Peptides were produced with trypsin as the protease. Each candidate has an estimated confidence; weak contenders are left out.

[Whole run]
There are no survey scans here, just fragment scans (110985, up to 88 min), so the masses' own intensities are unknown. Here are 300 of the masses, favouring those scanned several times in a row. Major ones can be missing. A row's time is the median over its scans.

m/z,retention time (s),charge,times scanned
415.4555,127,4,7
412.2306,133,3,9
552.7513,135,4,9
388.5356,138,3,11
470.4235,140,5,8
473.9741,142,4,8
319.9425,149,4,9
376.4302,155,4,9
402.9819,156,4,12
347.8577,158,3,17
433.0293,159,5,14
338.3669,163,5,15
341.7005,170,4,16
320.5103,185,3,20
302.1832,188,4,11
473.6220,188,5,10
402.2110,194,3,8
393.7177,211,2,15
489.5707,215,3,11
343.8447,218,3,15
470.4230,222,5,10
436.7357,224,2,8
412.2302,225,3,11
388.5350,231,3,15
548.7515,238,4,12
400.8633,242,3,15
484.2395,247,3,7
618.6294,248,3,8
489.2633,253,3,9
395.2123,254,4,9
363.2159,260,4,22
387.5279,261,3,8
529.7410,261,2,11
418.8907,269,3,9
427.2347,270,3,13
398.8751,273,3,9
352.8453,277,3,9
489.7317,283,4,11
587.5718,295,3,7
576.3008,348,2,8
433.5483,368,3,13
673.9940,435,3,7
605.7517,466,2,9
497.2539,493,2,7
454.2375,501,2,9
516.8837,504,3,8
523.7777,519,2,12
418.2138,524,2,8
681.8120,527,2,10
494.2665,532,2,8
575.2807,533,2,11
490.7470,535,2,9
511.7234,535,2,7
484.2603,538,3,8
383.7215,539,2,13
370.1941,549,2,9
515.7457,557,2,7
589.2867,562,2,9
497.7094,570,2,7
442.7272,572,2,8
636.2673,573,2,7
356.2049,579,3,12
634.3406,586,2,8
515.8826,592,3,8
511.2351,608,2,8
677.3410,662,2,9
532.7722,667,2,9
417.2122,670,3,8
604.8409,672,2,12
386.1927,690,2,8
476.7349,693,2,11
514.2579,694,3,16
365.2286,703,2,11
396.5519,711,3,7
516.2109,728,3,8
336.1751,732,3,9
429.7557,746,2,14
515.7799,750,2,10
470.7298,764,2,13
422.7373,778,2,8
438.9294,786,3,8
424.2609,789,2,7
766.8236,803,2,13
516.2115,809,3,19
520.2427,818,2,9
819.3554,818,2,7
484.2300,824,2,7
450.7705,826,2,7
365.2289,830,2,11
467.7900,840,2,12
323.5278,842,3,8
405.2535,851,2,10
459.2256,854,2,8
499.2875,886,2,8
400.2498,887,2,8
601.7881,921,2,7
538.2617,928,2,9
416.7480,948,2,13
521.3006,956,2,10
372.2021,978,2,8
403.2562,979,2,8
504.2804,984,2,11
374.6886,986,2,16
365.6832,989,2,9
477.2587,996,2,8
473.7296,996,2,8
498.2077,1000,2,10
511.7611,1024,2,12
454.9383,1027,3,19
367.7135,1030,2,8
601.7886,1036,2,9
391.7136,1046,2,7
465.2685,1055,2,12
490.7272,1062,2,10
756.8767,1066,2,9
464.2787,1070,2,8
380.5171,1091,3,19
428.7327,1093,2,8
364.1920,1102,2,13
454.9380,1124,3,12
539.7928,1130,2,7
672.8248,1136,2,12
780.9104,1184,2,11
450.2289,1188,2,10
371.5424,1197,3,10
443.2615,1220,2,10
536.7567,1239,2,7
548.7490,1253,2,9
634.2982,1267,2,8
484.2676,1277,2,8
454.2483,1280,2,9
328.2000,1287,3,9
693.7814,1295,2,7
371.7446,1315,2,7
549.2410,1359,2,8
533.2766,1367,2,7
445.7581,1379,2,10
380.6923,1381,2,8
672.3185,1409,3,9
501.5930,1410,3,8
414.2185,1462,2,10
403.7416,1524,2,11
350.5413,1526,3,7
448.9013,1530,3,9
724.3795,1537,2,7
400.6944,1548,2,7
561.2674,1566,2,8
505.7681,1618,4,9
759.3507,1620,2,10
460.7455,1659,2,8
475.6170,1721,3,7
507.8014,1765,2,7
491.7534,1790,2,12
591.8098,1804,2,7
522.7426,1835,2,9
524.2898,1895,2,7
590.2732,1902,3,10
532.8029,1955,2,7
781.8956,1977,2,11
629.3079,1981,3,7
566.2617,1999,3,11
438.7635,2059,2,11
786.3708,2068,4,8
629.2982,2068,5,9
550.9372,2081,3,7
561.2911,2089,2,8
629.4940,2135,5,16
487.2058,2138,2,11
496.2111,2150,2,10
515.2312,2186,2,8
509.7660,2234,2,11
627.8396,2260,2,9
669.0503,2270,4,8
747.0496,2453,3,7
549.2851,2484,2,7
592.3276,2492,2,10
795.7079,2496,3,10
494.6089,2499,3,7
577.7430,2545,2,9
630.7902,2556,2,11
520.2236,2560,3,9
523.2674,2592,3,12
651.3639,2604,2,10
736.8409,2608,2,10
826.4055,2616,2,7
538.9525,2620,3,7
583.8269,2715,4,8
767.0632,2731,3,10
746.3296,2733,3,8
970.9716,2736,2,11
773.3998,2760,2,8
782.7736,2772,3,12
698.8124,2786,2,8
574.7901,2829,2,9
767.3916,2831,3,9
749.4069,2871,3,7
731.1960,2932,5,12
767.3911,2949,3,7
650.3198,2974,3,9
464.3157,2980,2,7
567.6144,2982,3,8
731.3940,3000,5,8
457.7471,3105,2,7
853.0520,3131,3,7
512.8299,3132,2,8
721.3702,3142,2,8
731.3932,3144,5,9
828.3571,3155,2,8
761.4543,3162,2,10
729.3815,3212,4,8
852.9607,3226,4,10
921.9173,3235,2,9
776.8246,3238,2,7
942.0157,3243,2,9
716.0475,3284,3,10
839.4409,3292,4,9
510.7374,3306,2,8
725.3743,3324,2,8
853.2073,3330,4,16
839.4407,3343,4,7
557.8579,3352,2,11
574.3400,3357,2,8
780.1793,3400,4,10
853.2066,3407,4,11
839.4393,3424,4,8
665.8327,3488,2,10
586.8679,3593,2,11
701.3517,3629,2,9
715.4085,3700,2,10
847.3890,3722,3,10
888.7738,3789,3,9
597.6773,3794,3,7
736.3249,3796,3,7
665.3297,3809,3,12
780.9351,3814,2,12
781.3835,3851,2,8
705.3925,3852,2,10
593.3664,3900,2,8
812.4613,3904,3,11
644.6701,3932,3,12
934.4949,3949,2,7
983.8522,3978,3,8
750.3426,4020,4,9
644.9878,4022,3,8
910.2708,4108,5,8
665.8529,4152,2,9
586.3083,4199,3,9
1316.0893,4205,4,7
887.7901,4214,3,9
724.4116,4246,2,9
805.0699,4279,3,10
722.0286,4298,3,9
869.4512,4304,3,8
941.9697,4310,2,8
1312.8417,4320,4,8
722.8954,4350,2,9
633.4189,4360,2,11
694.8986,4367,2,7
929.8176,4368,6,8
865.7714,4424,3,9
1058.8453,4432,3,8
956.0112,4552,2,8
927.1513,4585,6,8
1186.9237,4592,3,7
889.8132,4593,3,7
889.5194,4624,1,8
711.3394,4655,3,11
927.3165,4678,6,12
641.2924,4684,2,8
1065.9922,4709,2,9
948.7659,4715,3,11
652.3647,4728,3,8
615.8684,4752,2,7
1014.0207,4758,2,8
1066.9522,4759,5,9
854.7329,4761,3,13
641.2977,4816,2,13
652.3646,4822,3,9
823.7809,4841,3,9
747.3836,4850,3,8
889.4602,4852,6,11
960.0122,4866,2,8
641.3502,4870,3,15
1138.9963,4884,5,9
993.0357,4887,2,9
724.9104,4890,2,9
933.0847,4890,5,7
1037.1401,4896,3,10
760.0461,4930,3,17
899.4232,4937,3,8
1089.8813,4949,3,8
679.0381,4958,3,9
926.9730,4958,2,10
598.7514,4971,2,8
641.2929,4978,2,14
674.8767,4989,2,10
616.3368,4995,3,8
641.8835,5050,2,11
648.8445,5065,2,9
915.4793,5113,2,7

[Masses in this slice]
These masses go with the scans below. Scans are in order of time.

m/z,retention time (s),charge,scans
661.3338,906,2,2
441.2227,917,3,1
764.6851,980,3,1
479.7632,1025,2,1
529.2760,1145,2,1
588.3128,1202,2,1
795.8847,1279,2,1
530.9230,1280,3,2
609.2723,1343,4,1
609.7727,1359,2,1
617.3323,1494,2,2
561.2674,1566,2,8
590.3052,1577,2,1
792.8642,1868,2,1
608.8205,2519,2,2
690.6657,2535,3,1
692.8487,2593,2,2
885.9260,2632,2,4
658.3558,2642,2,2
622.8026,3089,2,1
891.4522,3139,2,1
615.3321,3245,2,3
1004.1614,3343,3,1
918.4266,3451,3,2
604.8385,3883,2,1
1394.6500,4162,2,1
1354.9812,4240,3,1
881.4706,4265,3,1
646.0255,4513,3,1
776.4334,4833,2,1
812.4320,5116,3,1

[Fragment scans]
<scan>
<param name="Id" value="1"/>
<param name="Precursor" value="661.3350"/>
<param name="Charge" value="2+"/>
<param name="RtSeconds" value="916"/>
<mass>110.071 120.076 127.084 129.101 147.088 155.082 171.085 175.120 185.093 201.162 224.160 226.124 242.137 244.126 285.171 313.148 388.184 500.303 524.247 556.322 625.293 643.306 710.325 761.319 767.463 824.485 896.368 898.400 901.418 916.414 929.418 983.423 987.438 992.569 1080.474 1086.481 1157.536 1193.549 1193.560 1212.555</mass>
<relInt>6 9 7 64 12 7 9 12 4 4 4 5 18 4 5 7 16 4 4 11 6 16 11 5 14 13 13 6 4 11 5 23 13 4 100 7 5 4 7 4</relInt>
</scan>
Proposed peptide: KLPSGEWAYDR (probable, 90%)
Peak assignments:
* 1080.474 = y9
* 983.423 = y8
* 175.120 = y1
* 710.325 = y5
* 1193.560 = y10
* 524.247 = y4

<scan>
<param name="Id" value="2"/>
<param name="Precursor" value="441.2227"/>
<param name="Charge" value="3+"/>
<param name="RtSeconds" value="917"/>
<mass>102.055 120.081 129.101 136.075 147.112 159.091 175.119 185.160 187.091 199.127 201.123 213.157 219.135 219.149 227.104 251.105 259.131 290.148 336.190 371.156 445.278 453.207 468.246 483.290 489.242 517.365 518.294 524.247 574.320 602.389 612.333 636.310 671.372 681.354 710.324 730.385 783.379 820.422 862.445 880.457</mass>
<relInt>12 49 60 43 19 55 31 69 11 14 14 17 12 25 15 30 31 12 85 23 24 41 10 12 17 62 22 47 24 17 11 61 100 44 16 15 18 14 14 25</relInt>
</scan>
Same neutral mass as scan 1, in a different charge state and at about the same time. Recurring here: that scan's y1, y4 and y5.
Proposed peptide: KLPSGEWAYDR (confident, 99%)
Peak assignments:
* 159.091 = Imm-W
* 524.247 = y4
* 136.075 = Imm-Y
* 453.207 = y3
* 175.119 = y1
* 371.156 = int. PSGE
* 710.324 = y5
* 483.290 = b5
* 102.055 = Imm-E
* 290.148 = y2
* 612.333 = b6

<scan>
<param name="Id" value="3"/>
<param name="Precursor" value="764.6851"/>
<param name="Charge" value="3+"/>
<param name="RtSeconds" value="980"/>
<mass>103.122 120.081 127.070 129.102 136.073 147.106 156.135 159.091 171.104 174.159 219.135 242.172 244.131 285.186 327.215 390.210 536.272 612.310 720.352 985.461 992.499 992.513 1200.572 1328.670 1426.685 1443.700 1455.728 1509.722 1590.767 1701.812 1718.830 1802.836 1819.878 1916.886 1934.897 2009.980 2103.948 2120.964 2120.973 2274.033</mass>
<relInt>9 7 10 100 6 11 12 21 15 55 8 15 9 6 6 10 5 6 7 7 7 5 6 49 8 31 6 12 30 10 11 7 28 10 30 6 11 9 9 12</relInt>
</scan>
Proposed peptide: GNWDTEFNKEHTEERPFR (probable, 90%)
Peak assignments:
* 1328.670 = y10
* 1934.897 = y15
* 1819.878 = y14
* 159.091 = Imm-W
* 1718.830 = y13
* 2103.948 = y16-NH3
* 1701.812 = y13-NH3
* 1916.886 = y15-H2O
* 2120.973 = y16
* 1802.836 = y14-NH3
* 120.081 = Imm-F
* 1200.572 = y9
* 536.272 = y8²⁺

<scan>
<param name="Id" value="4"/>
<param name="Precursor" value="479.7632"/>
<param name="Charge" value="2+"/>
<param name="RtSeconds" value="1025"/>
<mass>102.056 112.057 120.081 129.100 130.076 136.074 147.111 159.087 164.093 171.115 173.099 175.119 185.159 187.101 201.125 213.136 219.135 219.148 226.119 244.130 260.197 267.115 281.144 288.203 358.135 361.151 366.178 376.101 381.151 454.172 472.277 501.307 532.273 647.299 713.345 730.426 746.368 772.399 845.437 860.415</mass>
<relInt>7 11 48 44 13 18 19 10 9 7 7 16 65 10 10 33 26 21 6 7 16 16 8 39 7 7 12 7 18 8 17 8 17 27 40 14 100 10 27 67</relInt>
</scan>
Proposed peptide: IVVDEDLR (confident, 99%)
Peak assignments:
* 746.368 = y6
* 288.203 = y2
* 845.437 = y7
* 647.299 = y5
* 532.273 = y4
* 175.119 = y1
* 102.056 = Imm-E

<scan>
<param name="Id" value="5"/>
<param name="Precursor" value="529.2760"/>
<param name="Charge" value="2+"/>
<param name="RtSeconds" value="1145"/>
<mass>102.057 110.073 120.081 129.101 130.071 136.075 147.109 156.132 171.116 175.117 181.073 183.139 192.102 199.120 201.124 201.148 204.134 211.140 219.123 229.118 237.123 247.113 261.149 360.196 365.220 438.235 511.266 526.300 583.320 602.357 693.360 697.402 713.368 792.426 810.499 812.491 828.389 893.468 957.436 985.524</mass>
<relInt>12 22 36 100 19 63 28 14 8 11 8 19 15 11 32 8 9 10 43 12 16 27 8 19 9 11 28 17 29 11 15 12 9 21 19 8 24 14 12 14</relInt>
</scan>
Proposed peptide: YTVEQAFAK at M+1 (confident, 99%)
Peak assignments:
* 129.101 = y1-H2O
* 136.075 = Imm-Y
* 120.081 = Imm-F
* 201.124 = y2-NH3
* 792.426 = y7
* 237.123 = a2
* 693.360 = y6
* 893.468 = y8
* 438.235 = y8-H2O²⁺
* 365.220 = y3

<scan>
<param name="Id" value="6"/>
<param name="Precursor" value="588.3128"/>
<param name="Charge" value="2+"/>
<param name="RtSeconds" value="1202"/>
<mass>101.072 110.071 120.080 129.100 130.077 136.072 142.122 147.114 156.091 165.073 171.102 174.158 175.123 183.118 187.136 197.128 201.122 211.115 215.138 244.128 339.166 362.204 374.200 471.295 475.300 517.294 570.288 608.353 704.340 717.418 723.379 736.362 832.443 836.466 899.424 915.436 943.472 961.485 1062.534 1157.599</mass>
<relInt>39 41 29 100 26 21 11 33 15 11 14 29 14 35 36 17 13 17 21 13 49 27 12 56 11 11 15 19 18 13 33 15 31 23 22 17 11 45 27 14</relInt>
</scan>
Proposed peptide: LTEDELINTK (confident, 99%)
Peak assignments:
* 961.485 = y8
* 147.114 = y1
* 832.443 = y7
* 362.204 = y3
* 1062.534 = y9
* 215.138 = b2
* 197.128 = b2-H2O
* 717.418 = y6
* 943.472 = y8-H2O

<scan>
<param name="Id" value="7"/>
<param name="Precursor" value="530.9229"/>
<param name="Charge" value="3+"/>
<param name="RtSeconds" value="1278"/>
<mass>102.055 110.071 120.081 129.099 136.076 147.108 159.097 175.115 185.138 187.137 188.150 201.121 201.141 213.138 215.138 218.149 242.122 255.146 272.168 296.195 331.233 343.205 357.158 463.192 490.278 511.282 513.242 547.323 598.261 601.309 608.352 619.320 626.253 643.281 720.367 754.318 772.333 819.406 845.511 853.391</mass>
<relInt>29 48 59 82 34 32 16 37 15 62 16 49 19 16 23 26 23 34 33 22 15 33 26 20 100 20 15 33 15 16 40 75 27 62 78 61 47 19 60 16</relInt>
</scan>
Proposed peptide: EVDHYQVTEFAPR (confident, 99%)
Peak assignments:
* 490.278 = y4
* 720.367 = y6
* 619.320 = y5
* 754.318 = b6-H2O
* 120.081 = Imm-F
* 201.121 = a2
* 110.071 = Imm-H
* 772.333 = b6
* 136.076 = Imm-Y
* 255.146 = y2-NH3
* 272.168 = y2
* 343.205 = y3
* 102.055 = a1
* 626.253 = b5-H2O
* 463.192 = b4-H2O
* 601.309 = y5-H2O
* 853.391 = b7-H2O

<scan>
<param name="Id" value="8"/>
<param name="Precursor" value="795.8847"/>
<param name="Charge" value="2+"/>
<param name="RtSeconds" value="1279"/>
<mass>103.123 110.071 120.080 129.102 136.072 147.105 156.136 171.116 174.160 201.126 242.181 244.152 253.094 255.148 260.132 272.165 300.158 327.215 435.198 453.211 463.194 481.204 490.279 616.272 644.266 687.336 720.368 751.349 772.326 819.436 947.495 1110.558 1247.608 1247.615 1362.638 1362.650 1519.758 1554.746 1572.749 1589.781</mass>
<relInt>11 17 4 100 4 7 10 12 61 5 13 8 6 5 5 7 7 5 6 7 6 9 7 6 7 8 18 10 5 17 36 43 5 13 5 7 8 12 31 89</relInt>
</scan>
Same neutral mass as scan 7, in a different charge state and at about the same time. Shared peaks include scan 7's b6, y4 and y6.
Proposed peptide: EVDHYQVTEFAPR (confident, 99%)
Peak assignments:
* 1110.558 = y9
* 947.495 = y8
* 720.368 = y6
* 819.436 = y7
* 110.071 = Imm-H
* 1247.615 = y10
* 481.204 = b4
* 490.279 = y4
* 644.266 = b5
* 453.211 = a4
* 463.194 = b4-H2O
* 616.272 = b10-NH3²⁺
* 1362.638 = y11
* 772.326 = b6
* 201.126 = a2
* 255.148 = y2-NH3
* 120.080 = Imm-F

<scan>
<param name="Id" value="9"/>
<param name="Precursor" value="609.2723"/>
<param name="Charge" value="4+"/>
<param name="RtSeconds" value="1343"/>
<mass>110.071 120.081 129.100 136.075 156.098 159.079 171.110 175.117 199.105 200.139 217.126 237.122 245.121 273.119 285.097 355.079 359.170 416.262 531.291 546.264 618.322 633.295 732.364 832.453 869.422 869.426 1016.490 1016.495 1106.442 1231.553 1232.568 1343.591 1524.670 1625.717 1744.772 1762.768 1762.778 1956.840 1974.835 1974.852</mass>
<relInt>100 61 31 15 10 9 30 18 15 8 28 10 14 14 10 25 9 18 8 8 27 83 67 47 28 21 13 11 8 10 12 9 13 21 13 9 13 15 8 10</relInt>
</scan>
Proposed peptide: TPFNPN[Deamidated]HTYESEFHVSQNER (possible, 60%) / TPFN[Deamidated]PNHTYESEFHVSQNER (unlikely, 35%)
Peak assignments, assuming the first:
* 110.071 = Imm-H
* 633.295 = y5
* 732.364 = y6
* 120.081 = Imm-F
* 171.110 = a2
* 869.422 = y7
* 1625.717 = y13
* 175.117 = y1
* 1956.840 = y16-H2O
* 199.105 = b2
* 136.075 = Imm-Y
* 1762.778 = y14
* 1524.670 = y12
* 1016.490 = y8
* 1744.772 = y14-H2O
* 1232.568 = y10
* 1974.852 = y16
* 359.170 = int. PFN
* 1343.591 = y11-H2O
* 546.264 = y4

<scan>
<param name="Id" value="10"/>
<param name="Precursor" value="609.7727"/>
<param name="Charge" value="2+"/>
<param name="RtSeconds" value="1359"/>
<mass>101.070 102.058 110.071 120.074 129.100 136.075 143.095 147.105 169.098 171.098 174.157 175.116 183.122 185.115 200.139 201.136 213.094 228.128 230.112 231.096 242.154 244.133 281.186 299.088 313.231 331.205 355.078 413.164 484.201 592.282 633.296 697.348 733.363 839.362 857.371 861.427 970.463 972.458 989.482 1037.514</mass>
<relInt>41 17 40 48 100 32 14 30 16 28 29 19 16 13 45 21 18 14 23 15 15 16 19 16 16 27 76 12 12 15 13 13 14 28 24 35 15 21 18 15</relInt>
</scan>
Proposed peptide: no confident match

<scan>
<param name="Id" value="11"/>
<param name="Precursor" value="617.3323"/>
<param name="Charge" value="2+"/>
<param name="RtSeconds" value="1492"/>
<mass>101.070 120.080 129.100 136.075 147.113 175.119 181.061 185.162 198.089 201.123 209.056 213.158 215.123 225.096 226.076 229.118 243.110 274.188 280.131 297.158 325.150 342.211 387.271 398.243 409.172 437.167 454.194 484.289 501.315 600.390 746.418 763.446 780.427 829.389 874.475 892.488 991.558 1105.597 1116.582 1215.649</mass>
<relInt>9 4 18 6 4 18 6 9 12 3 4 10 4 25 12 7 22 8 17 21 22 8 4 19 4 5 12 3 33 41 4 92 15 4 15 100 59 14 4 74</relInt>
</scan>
Proposed peptide: QNVEYVNIVR (confident, 99%)
Peak assignments:
* 892.488 = y7
* 763.446 = y6
* 991.558 = y8
* 501.315 = y4
* 225.096 = b2-H2O
* 243.110 = b2
* 325.150 = b3-NH3
* 175.119 = y1
* 874.475 = y7-H2O
* 1105.597 = y9
* 454.194 = b4-NH3
* 213.158 = int. IV
* 101.070 = a1
* 274.188 = y2
* 229.118 = int. VE
* 136.075 = Imm-Y
* 387.271 = y3
* 829.389 = b7-H2O
* 746.418 = y6-NH3
* 484.289 = y4-NH3
* 201.123 = int. VE-CO

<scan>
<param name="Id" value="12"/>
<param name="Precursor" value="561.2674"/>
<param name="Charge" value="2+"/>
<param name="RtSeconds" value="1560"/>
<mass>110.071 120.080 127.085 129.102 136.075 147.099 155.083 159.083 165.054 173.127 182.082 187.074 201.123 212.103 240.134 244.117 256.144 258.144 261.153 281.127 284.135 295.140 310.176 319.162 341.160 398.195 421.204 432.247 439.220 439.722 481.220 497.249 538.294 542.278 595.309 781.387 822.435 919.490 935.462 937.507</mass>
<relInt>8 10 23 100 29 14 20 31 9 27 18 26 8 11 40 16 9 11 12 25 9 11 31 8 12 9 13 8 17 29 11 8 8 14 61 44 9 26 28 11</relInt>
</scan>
Proposed peptide: ADGPWGVEKY (confident, 99%)
Peak assignments:
* 595.309 = y5
* 781.387 = y6
* 310.176 = y2
* 439.722 = y7²⁺
* 136.075 = Imm-Y
* 935.462 = y8
* 187.074 = b2
* 182.082 = y1
* 439.220 = y3
* 421.204 = y3-H2O
* 341.160 = int. GPW
* 538.294 = y4

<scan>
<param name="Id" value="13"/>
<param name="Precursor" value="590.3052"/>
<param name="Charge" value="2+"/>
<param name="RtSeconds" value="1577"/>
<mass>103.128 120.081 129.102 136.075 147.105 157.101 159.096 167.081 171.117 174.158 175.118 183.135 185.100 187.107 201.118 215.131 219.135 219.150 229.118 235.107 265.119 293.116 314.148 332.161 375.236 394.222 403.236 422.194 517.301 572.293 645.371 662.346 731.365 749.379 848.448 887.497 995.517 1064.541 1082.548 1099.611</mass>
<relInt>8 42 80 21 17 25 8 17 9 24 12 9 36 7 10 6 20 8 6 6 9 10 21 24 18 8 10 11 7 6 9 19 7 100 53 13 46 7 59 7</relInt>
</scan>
Proposed peptide: PSFVSATDSLR (confident, 99%)
Peak assignments:
* 749.379 = y7
* 1082.548 = y10
* 848.448 = y8
* 995.517 = y9
* 120.081 = Imm-F
* 332.161 = b3
* 314.148 = b3-H2O
* 662.346 = y6
* 375.236 = y3
* 167.081 = b2-H2O
* 175.118 = y1
* 187.107 = int. VS
* 731.365 = y7-H2O
* 1064.541 = y10-H2O
* 235.107 = int. SF

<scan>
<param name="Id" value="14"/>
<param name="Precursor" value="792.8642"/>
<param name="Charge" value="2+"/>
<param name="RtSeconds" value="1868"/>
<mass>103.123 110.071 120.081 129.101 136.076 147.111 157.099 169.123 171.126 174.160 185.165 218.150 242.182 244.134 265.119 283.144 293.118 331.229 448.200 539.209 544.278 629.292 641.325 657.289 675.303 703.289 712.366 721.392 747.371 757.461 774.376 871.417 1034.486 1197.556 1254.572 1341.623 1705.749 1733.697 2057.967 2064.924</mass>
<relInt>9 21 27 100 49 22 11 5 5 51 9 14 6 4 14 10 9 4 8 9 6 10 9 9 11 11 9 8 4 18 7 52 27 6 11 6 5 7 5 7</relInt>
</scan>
Proposed peptide: VGSSGYYPTESYFK (confident, 99%)
Peak assignments:
* 129.101 = a2
* 871.417 = y7
* 136.076 = Imm-Y
* 1034.486 = y8
* 120.081 = Imm-F
* 147.111 = y1
* 1254.572 = y10
* 157.099 = b2
* 774.376 = y6
* 544.278 = y4
* 1197.556 = y9
* 1341.623 = y11
* 244.134 = b3

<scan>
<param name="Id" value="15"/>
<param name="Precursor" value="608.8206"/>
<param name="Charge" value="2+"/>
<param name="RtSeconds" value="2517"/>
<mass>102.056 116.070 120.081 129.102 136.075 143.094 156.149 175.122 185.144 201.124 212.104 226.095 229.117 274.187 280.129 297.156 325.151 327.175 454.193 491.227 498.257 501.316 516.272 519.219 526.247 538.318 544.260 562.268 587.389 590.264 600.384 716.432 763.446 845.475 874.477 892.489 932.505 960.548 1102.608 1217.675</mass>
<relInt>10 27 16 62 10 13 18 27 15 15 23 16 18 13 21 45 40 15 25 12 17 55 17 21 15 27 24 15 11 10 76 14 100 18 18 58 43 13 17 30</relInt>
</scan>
Compared with scan 11, the neutral mass is about 17.02 Da lighter. The peaks in common include that scan's y1, y2, y4, y6 and y7.
Proposed peptide: [Gln->pyro-Glu]-QNVEYVNIVR (confident, 99%)
Peak assignments:
* 763.446 = y6
* 600.384 = y5
* 892.489 = y7
* 501.316 = y4
* 297.156 = a3
* 325.151 = b3
* 175.122 = y1
* 454.193 = b4
* 229.117 = int. VE
* 874.477 = y7-H2O
* 201.124 = int. VE-CO
* 274.187 = y2
* 136.075 = Imm-Y
* 102.056 = Imm-E

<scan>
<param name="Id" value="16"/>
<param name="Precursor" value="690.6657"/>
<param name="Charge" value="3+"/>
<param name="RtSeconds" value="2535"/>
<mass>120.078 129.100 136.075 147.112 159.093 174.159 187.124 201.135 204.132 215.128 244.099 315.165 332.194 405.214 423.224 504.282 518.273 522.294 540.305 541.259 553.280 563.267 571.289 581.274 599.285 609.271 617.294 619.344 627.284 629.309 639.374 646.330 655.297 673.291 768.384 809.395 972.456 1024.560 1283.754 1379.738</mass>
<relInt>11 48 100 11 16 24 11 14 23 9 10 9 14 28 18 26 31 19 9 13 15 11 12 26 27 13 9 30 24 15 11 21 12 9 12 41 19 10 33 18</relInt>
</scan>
Proposed peptide: EPLTVVDQDTYYQWQGK (confident, 99%)
Peak assignments:
* 136.075 = Imm-Y
* 809.395 = y6
* 518.273 = y4
* 204.132 = y2
* 646.330 = y5
* 522.294 = b5-H2O
* 972.456 = y7
* 423.224 = b4-H2O
* 159.093 = Imm-W
* 629.309 = y5-NH3
* 332.194 = y3
* 147.112 = y1
* 639.374 = b6
* 315.165 = y3-NH3
* 540.305 = b5

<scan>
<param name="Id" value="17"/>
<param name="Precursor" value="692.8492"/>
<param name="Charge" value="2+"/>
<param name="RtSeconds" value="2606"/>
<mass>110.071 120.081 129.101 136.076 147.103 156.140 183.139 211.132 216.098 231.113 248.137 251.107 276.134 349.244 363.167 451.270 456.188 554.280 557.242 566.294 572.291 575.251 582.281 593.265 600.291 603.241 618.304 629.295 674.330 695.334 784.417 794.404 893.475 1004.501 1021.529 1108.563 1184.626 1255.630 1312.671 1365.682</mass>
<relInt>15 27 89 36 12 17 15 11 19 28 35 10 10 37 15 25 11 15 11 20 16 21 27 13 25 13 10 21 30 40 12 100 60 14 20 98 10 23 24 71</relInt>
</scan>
Proposed peptide: QFSQVVEDLYR at M+1 (confident, 99%)
Peak assignments:
* 794.404 = y6
* 1108.563 = y9
* 893.475 = y7
* 695.334 = y5
* 136.076 = Imm-Y
* 248.137 = a2
* 120.081 = Imm-F
* 451.270 = y3
* 1255.630 = y10
* 566.294 = y4
* 1021.529 = y8
* 216.098 = int. SQ
* 363.167 = b3
* 1004.501 = y8-NH3
* 276.134 = b2

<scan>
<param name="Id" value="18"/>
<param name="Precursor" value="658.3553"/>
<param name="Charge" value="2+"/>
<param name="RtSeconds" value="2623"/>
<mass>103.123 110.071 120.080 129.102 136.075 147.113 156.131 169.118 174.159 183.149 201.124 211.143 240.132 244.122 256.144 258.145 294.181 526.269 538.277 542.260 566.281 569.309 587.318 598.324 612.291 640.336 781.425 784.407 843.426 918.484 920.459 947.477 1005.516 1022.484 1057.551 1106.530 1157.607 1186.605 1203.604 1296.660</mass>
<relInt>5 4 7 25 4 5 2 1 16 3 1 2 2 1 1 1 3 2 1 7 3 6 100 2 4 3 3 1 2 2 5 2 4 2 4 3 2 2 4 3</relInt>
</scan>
Proposed peptide: KETLSFLDSFK at M+1 (likely, 80%)
Peak assignments:
* 129.102 = y1-H2O
* 120.080 = Imm-F
* 147.113 = y1
* 1057.551 = y9
* 294.181 = y2
* 1186.605 = y10
* 843.426 = y7
* 240.132 = b2-H2O
* 258.145 = b2

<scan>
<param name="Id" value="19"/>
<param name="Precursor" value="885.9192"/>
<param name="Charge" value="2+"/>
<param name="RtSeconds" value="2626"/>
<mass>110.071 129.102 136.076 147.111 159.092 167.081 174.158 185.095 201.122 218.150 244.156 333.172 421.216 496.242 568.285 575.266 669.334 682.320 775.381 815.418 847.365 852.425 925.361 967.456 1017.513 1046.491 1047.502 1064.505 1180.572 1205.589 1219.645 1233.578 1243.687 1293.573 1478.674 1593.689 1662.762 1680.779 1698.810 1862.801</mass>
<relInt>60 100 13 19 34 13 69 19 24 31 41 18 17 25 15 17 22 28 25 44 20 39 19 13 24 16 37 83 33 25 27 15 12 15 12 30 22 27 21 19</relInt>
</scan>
Proposed peptide: TVENFYELSISEDPK (probable, 90%)
Peak assignments:
* 129.102 = y1-H2O
* 1180.572 = y10
* 775.381 = y7
* 201.122 = b2
* 1017.513 = y9
* 147.111 = y1
* 575.266 = y5
* 136.076 = Imm-Y

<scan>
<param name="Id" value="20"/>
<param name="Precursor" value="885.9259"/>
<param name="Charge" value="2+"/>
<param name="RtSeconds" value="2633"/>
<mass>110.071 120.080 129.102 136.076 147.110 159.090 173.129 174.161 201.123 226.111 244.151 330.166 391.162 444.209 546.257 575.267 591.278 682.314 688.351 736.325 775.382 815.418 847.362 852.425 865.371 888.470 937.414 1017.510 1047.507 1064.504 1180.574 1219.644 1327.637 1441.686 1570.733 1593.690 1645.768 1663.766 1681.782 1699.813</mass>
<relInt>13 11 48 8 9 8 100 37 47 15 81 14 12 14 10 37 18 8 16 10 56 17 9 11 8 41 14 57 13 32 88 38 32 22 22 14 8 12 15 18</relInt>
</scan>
Same precursor as scan 19 and at about the same time. Recurring here: scan 19's b2, y5, y7, y9 and y10.
Proposed peptide: TVENFYELSISEDPK (confident, 99%)
Peak assignments:
* 173.129 = a2
* 1180.574 = y10
* 1017.510 = y9
* 775.382 = y7
* 129.102 = y1-H2O
* 201.123 = b2
* 888.470 = y8
* 575.267 = y5
* 1327.637 = y11
* 1441.686 = y12
* 1570.733 = y13
* 591.278 = b5
* 688.351 = y6
* 330.166 = b3
* 444.209 = b4
* 391.162 = int. ENF
* 120.080 = Imm-F
* 736.325 = b6-H2O
* 136.076 = Imm-Y
* 865.371 = b7-H2O

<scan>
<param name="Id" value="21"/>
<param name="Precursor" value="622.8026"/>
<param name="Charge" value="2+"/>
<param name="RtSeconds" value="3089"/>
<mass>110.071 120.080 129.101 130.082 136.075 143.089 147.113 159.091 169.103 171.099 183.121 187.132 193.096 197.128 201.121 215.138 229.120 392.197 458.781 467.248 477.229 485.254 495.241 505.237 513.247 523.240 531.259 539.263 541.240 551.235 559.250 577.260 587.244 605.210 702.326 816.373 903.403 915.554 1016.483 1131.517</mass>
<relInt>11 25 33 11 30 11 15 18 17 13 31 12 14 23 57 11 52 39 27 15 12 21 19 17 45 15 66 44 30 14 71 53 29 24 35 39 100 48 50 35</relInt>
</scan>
Proposed peptide: LDLSNYFGGMK (confident, 99%)
Peak assignments:
* 903.403 = y8
* 201.121 = a2
* 229.120 = b2
* 1016.483 = y9
* 539.263 = y5
* 392.197 = y4
* 816.373 = y7
* 1131.517 = y10
* 702.326 = y6
* 129.101 = y1-H2O
* 136.075 = Imm-Y
* 120.080 = Imm-F
* 147.113 = y1

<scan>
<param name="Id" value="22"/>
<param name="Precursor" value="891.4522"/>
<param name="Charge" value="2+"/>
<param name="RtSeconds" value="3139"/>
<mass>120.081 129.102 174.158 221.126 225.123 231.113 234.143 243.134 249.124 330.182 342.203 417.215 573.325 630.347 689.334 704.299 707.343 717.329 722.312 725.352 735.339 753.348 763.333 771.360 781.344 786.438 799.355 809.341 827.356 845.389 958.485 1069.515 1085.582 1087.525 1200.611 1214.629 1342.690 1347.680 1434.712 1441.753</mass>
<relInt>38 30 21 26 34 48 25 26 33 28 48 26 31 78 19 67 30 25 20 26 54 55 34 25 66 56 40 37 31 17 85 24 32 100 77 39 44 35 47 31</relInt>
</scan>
Proposed peptide: FTVSFIEGDGVGPEISK (confident, 99%)
Peak assignments:
* 1087.525 = y11
* 958.485 = y10
* 630.347 = y6
* 1200.611 = y12
* 786.438 = y8
* 231.113 = b2-H2O
* 1434.712 = y14
* 120.081 = Imm-F
* 1347.680 = y13
* 225.123 = int. IE-H2O
* 249.124 = b2
* 573.325 = y5
* 129.102 = y1-H2O
* 330.182 = b3-H2O
* 221.126 = a2
* 243.134 = int. IE
* 417.215 = b4-H2O
* 234.143 = y2
* 1069.515 = y11-H2O

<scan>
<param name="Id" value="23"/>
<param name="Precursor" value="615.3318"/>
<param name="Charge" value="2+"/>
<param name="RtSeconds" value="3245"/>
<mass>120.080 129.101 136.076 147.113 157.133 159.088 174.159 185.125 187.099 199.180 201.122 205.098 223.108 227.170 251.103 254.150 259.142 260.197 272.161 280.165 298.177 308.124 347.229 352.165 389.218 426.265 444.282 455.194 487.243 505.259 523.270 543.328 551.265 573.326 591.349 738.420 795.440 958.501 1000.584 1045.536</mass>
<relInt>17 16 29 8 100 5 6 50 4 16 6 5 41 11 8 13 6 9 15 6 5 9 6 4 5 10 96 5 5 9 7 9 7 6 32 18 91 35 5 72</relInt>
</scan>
Proposed peptide: ALSYGFFPSLK (confident, 99%)
Peak assignments:
* 157.133 = a2
* 444.282 = y4
* 795.440 = y7
* 1045.536 = y9
* 223.108 = int. SY-CO
* 958.501 = y8
* 591.349 = y5
* 136.076 = Imm-Y
* 738.420 = y6
* 120.080 = Imm-F
* 129.101 = y1-H2O
* 272.161 = b3
* 254.150 = b3-H2O
* 308.124 = int. SYG
* 260.197 = y2
* 147.113 = y1
* 251.103 = int. SY
* 523.270 = y9²⁺
* 280.165 = int. PSL-H2O
* 347.229 = y3
* 201.122 = int. LS
* 389.218 = y7-H2O²⁺
* 298.177 = int. PSL
* 455.194 = int. SYGF
* 205.098 = int. GF
* 352.165 = int. GFF

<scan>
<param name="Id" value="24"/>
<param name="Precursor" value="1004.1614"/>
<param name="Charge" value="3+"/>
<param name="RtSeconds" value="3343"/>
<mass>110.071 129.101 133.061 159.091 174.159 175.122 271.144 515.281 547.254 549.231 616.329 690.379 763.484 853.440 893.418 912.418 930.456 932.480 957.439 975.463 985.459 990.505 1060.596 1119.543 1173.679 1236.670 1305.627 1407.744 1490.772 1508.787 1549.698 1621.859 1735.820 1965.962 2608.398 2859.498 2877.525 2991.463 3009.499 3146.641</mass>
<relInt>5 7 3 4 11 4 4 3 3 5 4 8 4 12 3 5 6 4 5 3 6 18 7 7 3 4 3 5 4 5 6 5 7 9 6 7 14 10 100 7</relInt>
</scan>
Proposed peptide: LVRPQVFGYITADDEWEHYSSELVR at M+1 (probable, 90%)
Peak assignments:
* 3009.499 = parent
* 990.505 = y8
* 853.440 = y7
* 690.379 = y6
* 1060.596 = b9
* 1119.543 = y9
* 1549.698 = y12
* 110.071 = Imm-H
* 175.122 = y1
* 159.091 = Imm-W
* 1173.679 = b10
* 1305.627 = y10

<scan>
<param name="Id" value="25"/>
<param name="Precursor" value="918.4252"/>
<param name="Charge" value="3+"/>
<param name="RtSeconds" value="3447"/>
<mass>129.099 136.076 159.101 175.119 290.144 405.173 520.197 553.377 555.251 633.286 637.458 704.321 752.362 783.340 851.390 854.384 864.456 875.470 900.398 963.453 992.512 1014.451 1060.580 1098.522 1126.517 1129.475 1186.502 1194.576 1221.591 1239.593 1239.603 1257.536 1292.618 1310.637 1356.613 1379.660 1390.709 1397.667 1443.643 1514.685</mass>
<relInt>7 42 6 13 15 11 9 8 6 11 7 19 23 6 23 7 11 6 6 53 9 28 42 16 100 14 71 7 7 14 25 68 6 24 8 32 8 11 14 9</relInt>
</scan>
Proposed peptide: SLTHPSEPNYLASVAGDYFALDDDR (confident, 99%)
Peak assignments:
* 1126.517 = b10
* 1186.502 = y10
* 1257.536 = y11
* 963.453 = b9
* 136.076 = Imm-Y
* 1379.660 = b13-H2O
* 1014.451 = y8
* 1239.603 = b11
* 1310.637 = b12
* 752.362 = b7
* 851.390 = y7
* 704.321 = y6
* 1098.522 = a10
* 290.144 = y2
* 1443.643 = y13
* 1129.475 = y9
* 175.119 = y1
* 1397.667 = b13
* 633.286 = y5
* 405.173 = y3
* 520.197 = y4
* 1514.685 = y14
* 1356.613 = y12
* 1221.591 = b11-H2O
* 555.251 = b10-NH3²⁺
* 1292.618 = b12-H2O

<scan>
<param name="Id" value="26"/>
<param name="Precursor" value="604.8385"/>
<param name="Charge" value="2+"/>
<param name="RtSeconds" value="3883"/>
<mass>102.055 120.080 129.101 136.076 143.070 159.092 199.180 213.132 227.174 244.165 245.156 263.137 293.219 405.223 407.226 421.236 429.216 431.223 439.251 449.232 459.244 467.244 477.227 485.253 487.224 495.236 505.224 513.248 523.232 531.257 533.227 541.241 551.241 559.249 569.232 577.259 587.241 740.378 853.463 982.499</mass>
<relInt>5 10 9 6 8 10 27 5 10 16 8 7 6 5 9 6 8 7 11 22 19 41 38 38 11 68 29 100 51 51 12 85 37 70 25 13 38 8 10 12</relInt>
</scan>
Proposed peptide: LLEIWFYPK (probable, 90%)
Peak assignments:
* 199.180 = a2
* 244.165 = y2
* 982.499 = y7
* 120.080 = Imm-F
* 853.463 = y6
* 159.092 = Imm-W
* 227.174 = b2
* 129.101 = y1-H2O
* 407.226 = y3
* 740.378 = y5
* 136.076 = Imm-Y
* 102.055 = Imm-E

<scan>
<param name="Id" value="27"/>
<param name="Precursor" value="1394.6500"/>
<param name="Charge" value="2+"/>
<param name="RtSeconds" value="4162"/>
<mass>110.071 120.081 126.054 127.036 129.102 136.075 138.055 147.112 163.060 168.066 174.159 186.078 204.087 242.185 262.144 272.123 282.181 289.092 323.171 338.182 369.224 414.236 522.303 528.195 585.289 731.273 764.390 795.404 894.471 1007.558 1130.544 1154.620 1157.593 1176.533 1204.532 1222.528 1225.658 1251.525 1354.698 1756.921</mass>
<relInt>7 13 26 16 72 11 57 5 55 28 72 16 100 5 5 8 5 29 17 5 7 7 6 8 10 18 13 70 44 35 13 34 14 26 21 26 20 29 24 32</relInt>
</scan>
Proposed peptide: not identified

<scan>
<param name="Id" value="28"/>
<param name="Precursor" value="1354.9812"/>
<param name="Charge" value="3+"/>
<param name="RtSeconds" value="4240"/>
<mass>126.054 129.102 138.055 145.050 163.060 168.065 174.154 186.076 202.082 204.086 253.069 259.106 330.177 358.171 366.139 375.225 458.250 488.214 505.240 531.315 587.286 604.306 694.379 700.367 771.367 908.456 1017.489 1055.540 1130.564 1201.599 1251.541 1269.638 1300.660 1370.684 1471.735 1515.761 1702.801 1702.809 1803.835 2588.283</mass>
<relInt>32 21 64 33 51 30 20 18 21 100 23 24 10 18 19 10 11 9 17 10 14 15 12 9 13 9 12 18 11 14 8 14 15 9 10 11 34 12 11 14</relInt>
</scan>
Proposed peptide: NSGVFVIGDLQDNLYSGEVSYTPLLQNDNHYWQM[Oxidation]K at M+2 (likely, 65%) / NSGVFVIGDLQDNLYSGEVSYTP[Oxidation]LLQNDNHYWQMK at M+2 (unlikely, 10%) / NSGVFVIGDLQDNLYSGEVSYTPLLQNDNHYW[Oxidation]QMK at M+2 (unlikely, 5%)
Peak assignments, assuming the first:
* 1702.801 = y13
* 259.106 = b3
* 202.082 = b2
* 129.102 = y1-H2O
* 358.171 = b4
* 505.240 = b5
* 604.306 = b6
* 587.286 = b6-NH3
* 1803.835 = y14
* 1130.564 = b11
* 330.177 = a4
* 488.214 = b5-NH3
* 700.367 = b7-NH3
* 1251.541 = y9

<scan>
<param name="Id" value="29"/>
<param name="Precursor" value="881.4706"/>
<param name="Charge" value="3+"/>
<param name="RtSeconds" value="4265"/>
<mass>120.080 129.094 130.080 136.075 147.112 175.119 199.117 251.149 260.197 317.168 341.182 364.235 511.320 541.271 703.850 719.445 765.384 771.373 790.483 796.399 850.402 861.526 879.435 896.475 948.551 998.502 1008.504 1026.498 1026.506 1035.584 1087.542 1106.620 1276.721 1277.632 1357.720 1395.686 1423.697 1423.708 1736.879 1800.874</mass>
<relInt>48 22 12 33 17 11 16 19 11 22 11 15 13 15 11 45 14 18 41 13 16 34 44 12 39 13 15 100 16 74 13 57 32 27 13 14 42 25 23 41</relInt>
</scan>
Proposed peptide: LHIASENNFPTAAGLASSAAGFAALIK (confident, 99%)
Peak assignments:
* 1026.498 = b9
* 1035.584 = y11
* 1106.620 = y12
* 120.080 = Imm-F
* 719.445 = y7
* 879.435 = b8
* 1423.697 = b14
* 790.483 = y8
* 948.551 = y10
* 861.526 = y9
* 1276.721 = y14
* 1277.632 = b12-H2O
* 317.168 = b6-H2O²⁺
* 251.149 = b2
* 147.112 = y1
* 364.235 = b3
* 765.384 = b7
* 998.502 = a9
* 341.182 = int. PTAA
* 260.197 = y2

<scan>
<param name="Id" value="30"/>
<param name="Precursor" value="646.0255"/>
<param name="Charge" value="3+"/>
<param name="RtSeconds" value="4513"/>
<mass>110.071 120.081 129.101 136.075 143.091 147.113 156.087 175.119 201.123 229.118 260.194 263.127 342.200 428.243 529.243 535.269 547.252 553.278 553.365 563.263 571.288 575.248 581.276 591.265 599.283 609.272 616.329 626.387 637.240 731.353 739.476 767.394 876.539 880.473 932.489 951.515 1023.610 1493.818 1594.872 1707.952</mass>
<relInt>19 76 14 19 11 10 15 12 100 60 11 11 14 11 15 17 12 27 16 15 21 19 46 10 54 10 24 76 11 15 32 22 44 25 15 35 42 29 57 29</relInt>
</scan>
Proposed peptide: DLLTNDQLFHLPQLLR (confident, 99%)
Peak assignments:
* 201.123 = a2
* 120.081 = Imm-F
* 229.118 = b2
* 1594.872 = y13
* 876.539 = y7
* 1023.610 = y8
* 739.476 = y6
* 1493.818 = y12
* 1707.952 = y14
* 110.071 = Imm-H
* 342.200 = b3
* 175.119 = y1

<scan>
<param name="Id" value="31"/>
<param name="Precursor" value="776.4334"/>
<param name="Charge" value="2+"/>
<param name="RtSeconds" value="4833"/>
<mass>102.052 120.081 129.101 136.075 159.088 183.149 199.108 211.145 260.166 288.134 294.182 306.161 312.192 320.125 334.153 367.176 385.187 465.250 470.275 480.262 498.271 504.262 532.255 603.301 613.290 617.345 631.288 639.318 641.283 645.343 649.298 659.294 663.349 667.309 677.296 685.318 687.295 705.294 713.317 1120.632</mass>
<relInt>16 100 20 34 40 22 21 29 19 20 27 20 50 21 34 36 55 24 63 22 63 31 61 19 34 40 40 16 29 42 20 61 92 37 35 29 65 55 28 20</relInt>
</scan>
Proposed peptide: no peptide assigned

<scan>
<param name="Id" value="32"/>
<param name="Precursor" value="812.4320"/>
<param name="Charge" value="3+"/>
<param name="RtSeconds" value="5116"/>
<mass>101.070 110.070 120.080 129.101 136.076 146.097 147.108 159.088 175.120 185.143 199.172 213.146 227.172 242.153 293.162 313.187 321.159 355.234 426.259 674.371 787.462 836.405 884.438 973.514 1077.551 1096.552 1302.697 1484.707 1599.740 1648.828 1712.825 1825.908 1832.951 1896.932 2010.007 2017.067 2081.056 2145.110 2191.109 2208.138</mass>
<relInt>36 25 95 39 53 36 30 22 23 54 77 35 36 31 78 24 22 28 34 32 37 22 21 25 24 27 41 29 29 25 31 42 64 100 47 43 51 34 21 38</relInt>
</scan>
Proposed peptide: IIQAIALLDDLDKELNTYAM[Oxidation]R (confident, 99%)
Peak assignments:
* 1896.932 = y16
* 1832.951 = y16-CH4SO
* 136.076 = Imm-Y
* 2081.056 = y18
* 2010.007 = y17
* 2017.067 = y18-CH4SO
* 1825.908 = y15
* 101.070 = Imm-Q
* 227.172 = b2
* 2145.110 = y19-CH4SO
* 1712.825 = y14
* 1599.740 = y13
* 1484.707 = y12
* 355.234 = b3
* 1096.552 = y19-NH3²⁺
* 1648.828 = y14-CH4SO
* 313.187 = int. IQA
* 175.120 = y1
* 884.438 = y7
* 2191.109 = y19-H2O

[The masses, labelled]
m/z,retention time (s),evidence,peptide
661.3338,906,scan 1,KLPSGEWAYDR
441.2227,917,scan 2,KLPSGEWAYDR
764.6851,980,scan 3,GNWDTEFNKEHTEERPFR
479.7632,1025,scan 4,IVVDEDLR
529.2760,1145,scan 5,YTVEQAFAK at M+1
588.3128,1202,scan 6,LTEDELINTK
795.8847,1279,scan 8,EVDHYQVTEFAPR
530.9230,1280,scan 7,EVDHYQVTEFAPR
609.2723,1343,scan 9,TPFNPN[Deamidated]HTYESEFHVSQNER (site uncertain)
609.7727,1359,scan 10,not assigned
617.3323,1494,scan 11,QNVEYVNIVR
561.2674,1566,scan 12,ADGPWGVEKY
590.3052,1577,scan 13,PSFVSATDSLR
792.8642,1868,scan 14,VGSSGYYPTESYFK
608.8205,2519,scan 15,[Gln->pyro-Glu]-QNVEYVNIVR
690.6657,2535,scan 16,EPLTVVDQDTYYQWQGK
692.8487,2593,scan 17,QFSQVVEDLYR at M+1
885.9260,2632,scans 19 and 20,TVENFYELSISEDPK
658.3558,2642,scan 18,KETLSFLDSFK at M+1 (uncertain)
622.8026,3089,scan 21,LDLSNYFGGMK
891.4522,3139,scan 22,FTVSFIEGDGVGPEISK
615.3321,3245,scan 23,ALSYGFFPSLK
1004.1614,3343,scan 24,LVRPQVFGYITADDEWEHYSSELVR at M+1
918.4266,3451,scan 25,SLTHPSEPNYLASVAGDYFALDDDR
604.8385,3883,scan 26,LLEIWFYPK
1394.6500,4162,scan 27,not assigned
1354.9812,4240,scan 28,NSGVFVIGDLQDNLYSGEVSYTPLLQNDNHYWQM[Oxidation]K at M+2 (site uncertain)
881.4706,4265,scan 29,LHIASENNFPTAAGLASSAAGFAALIK
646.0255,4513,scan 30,DLLTNDQLFHLPQLLR
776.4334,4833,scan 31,not assigned
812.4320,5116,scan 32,IIQAIALLDDLDKELNTYAM[Oxidation]R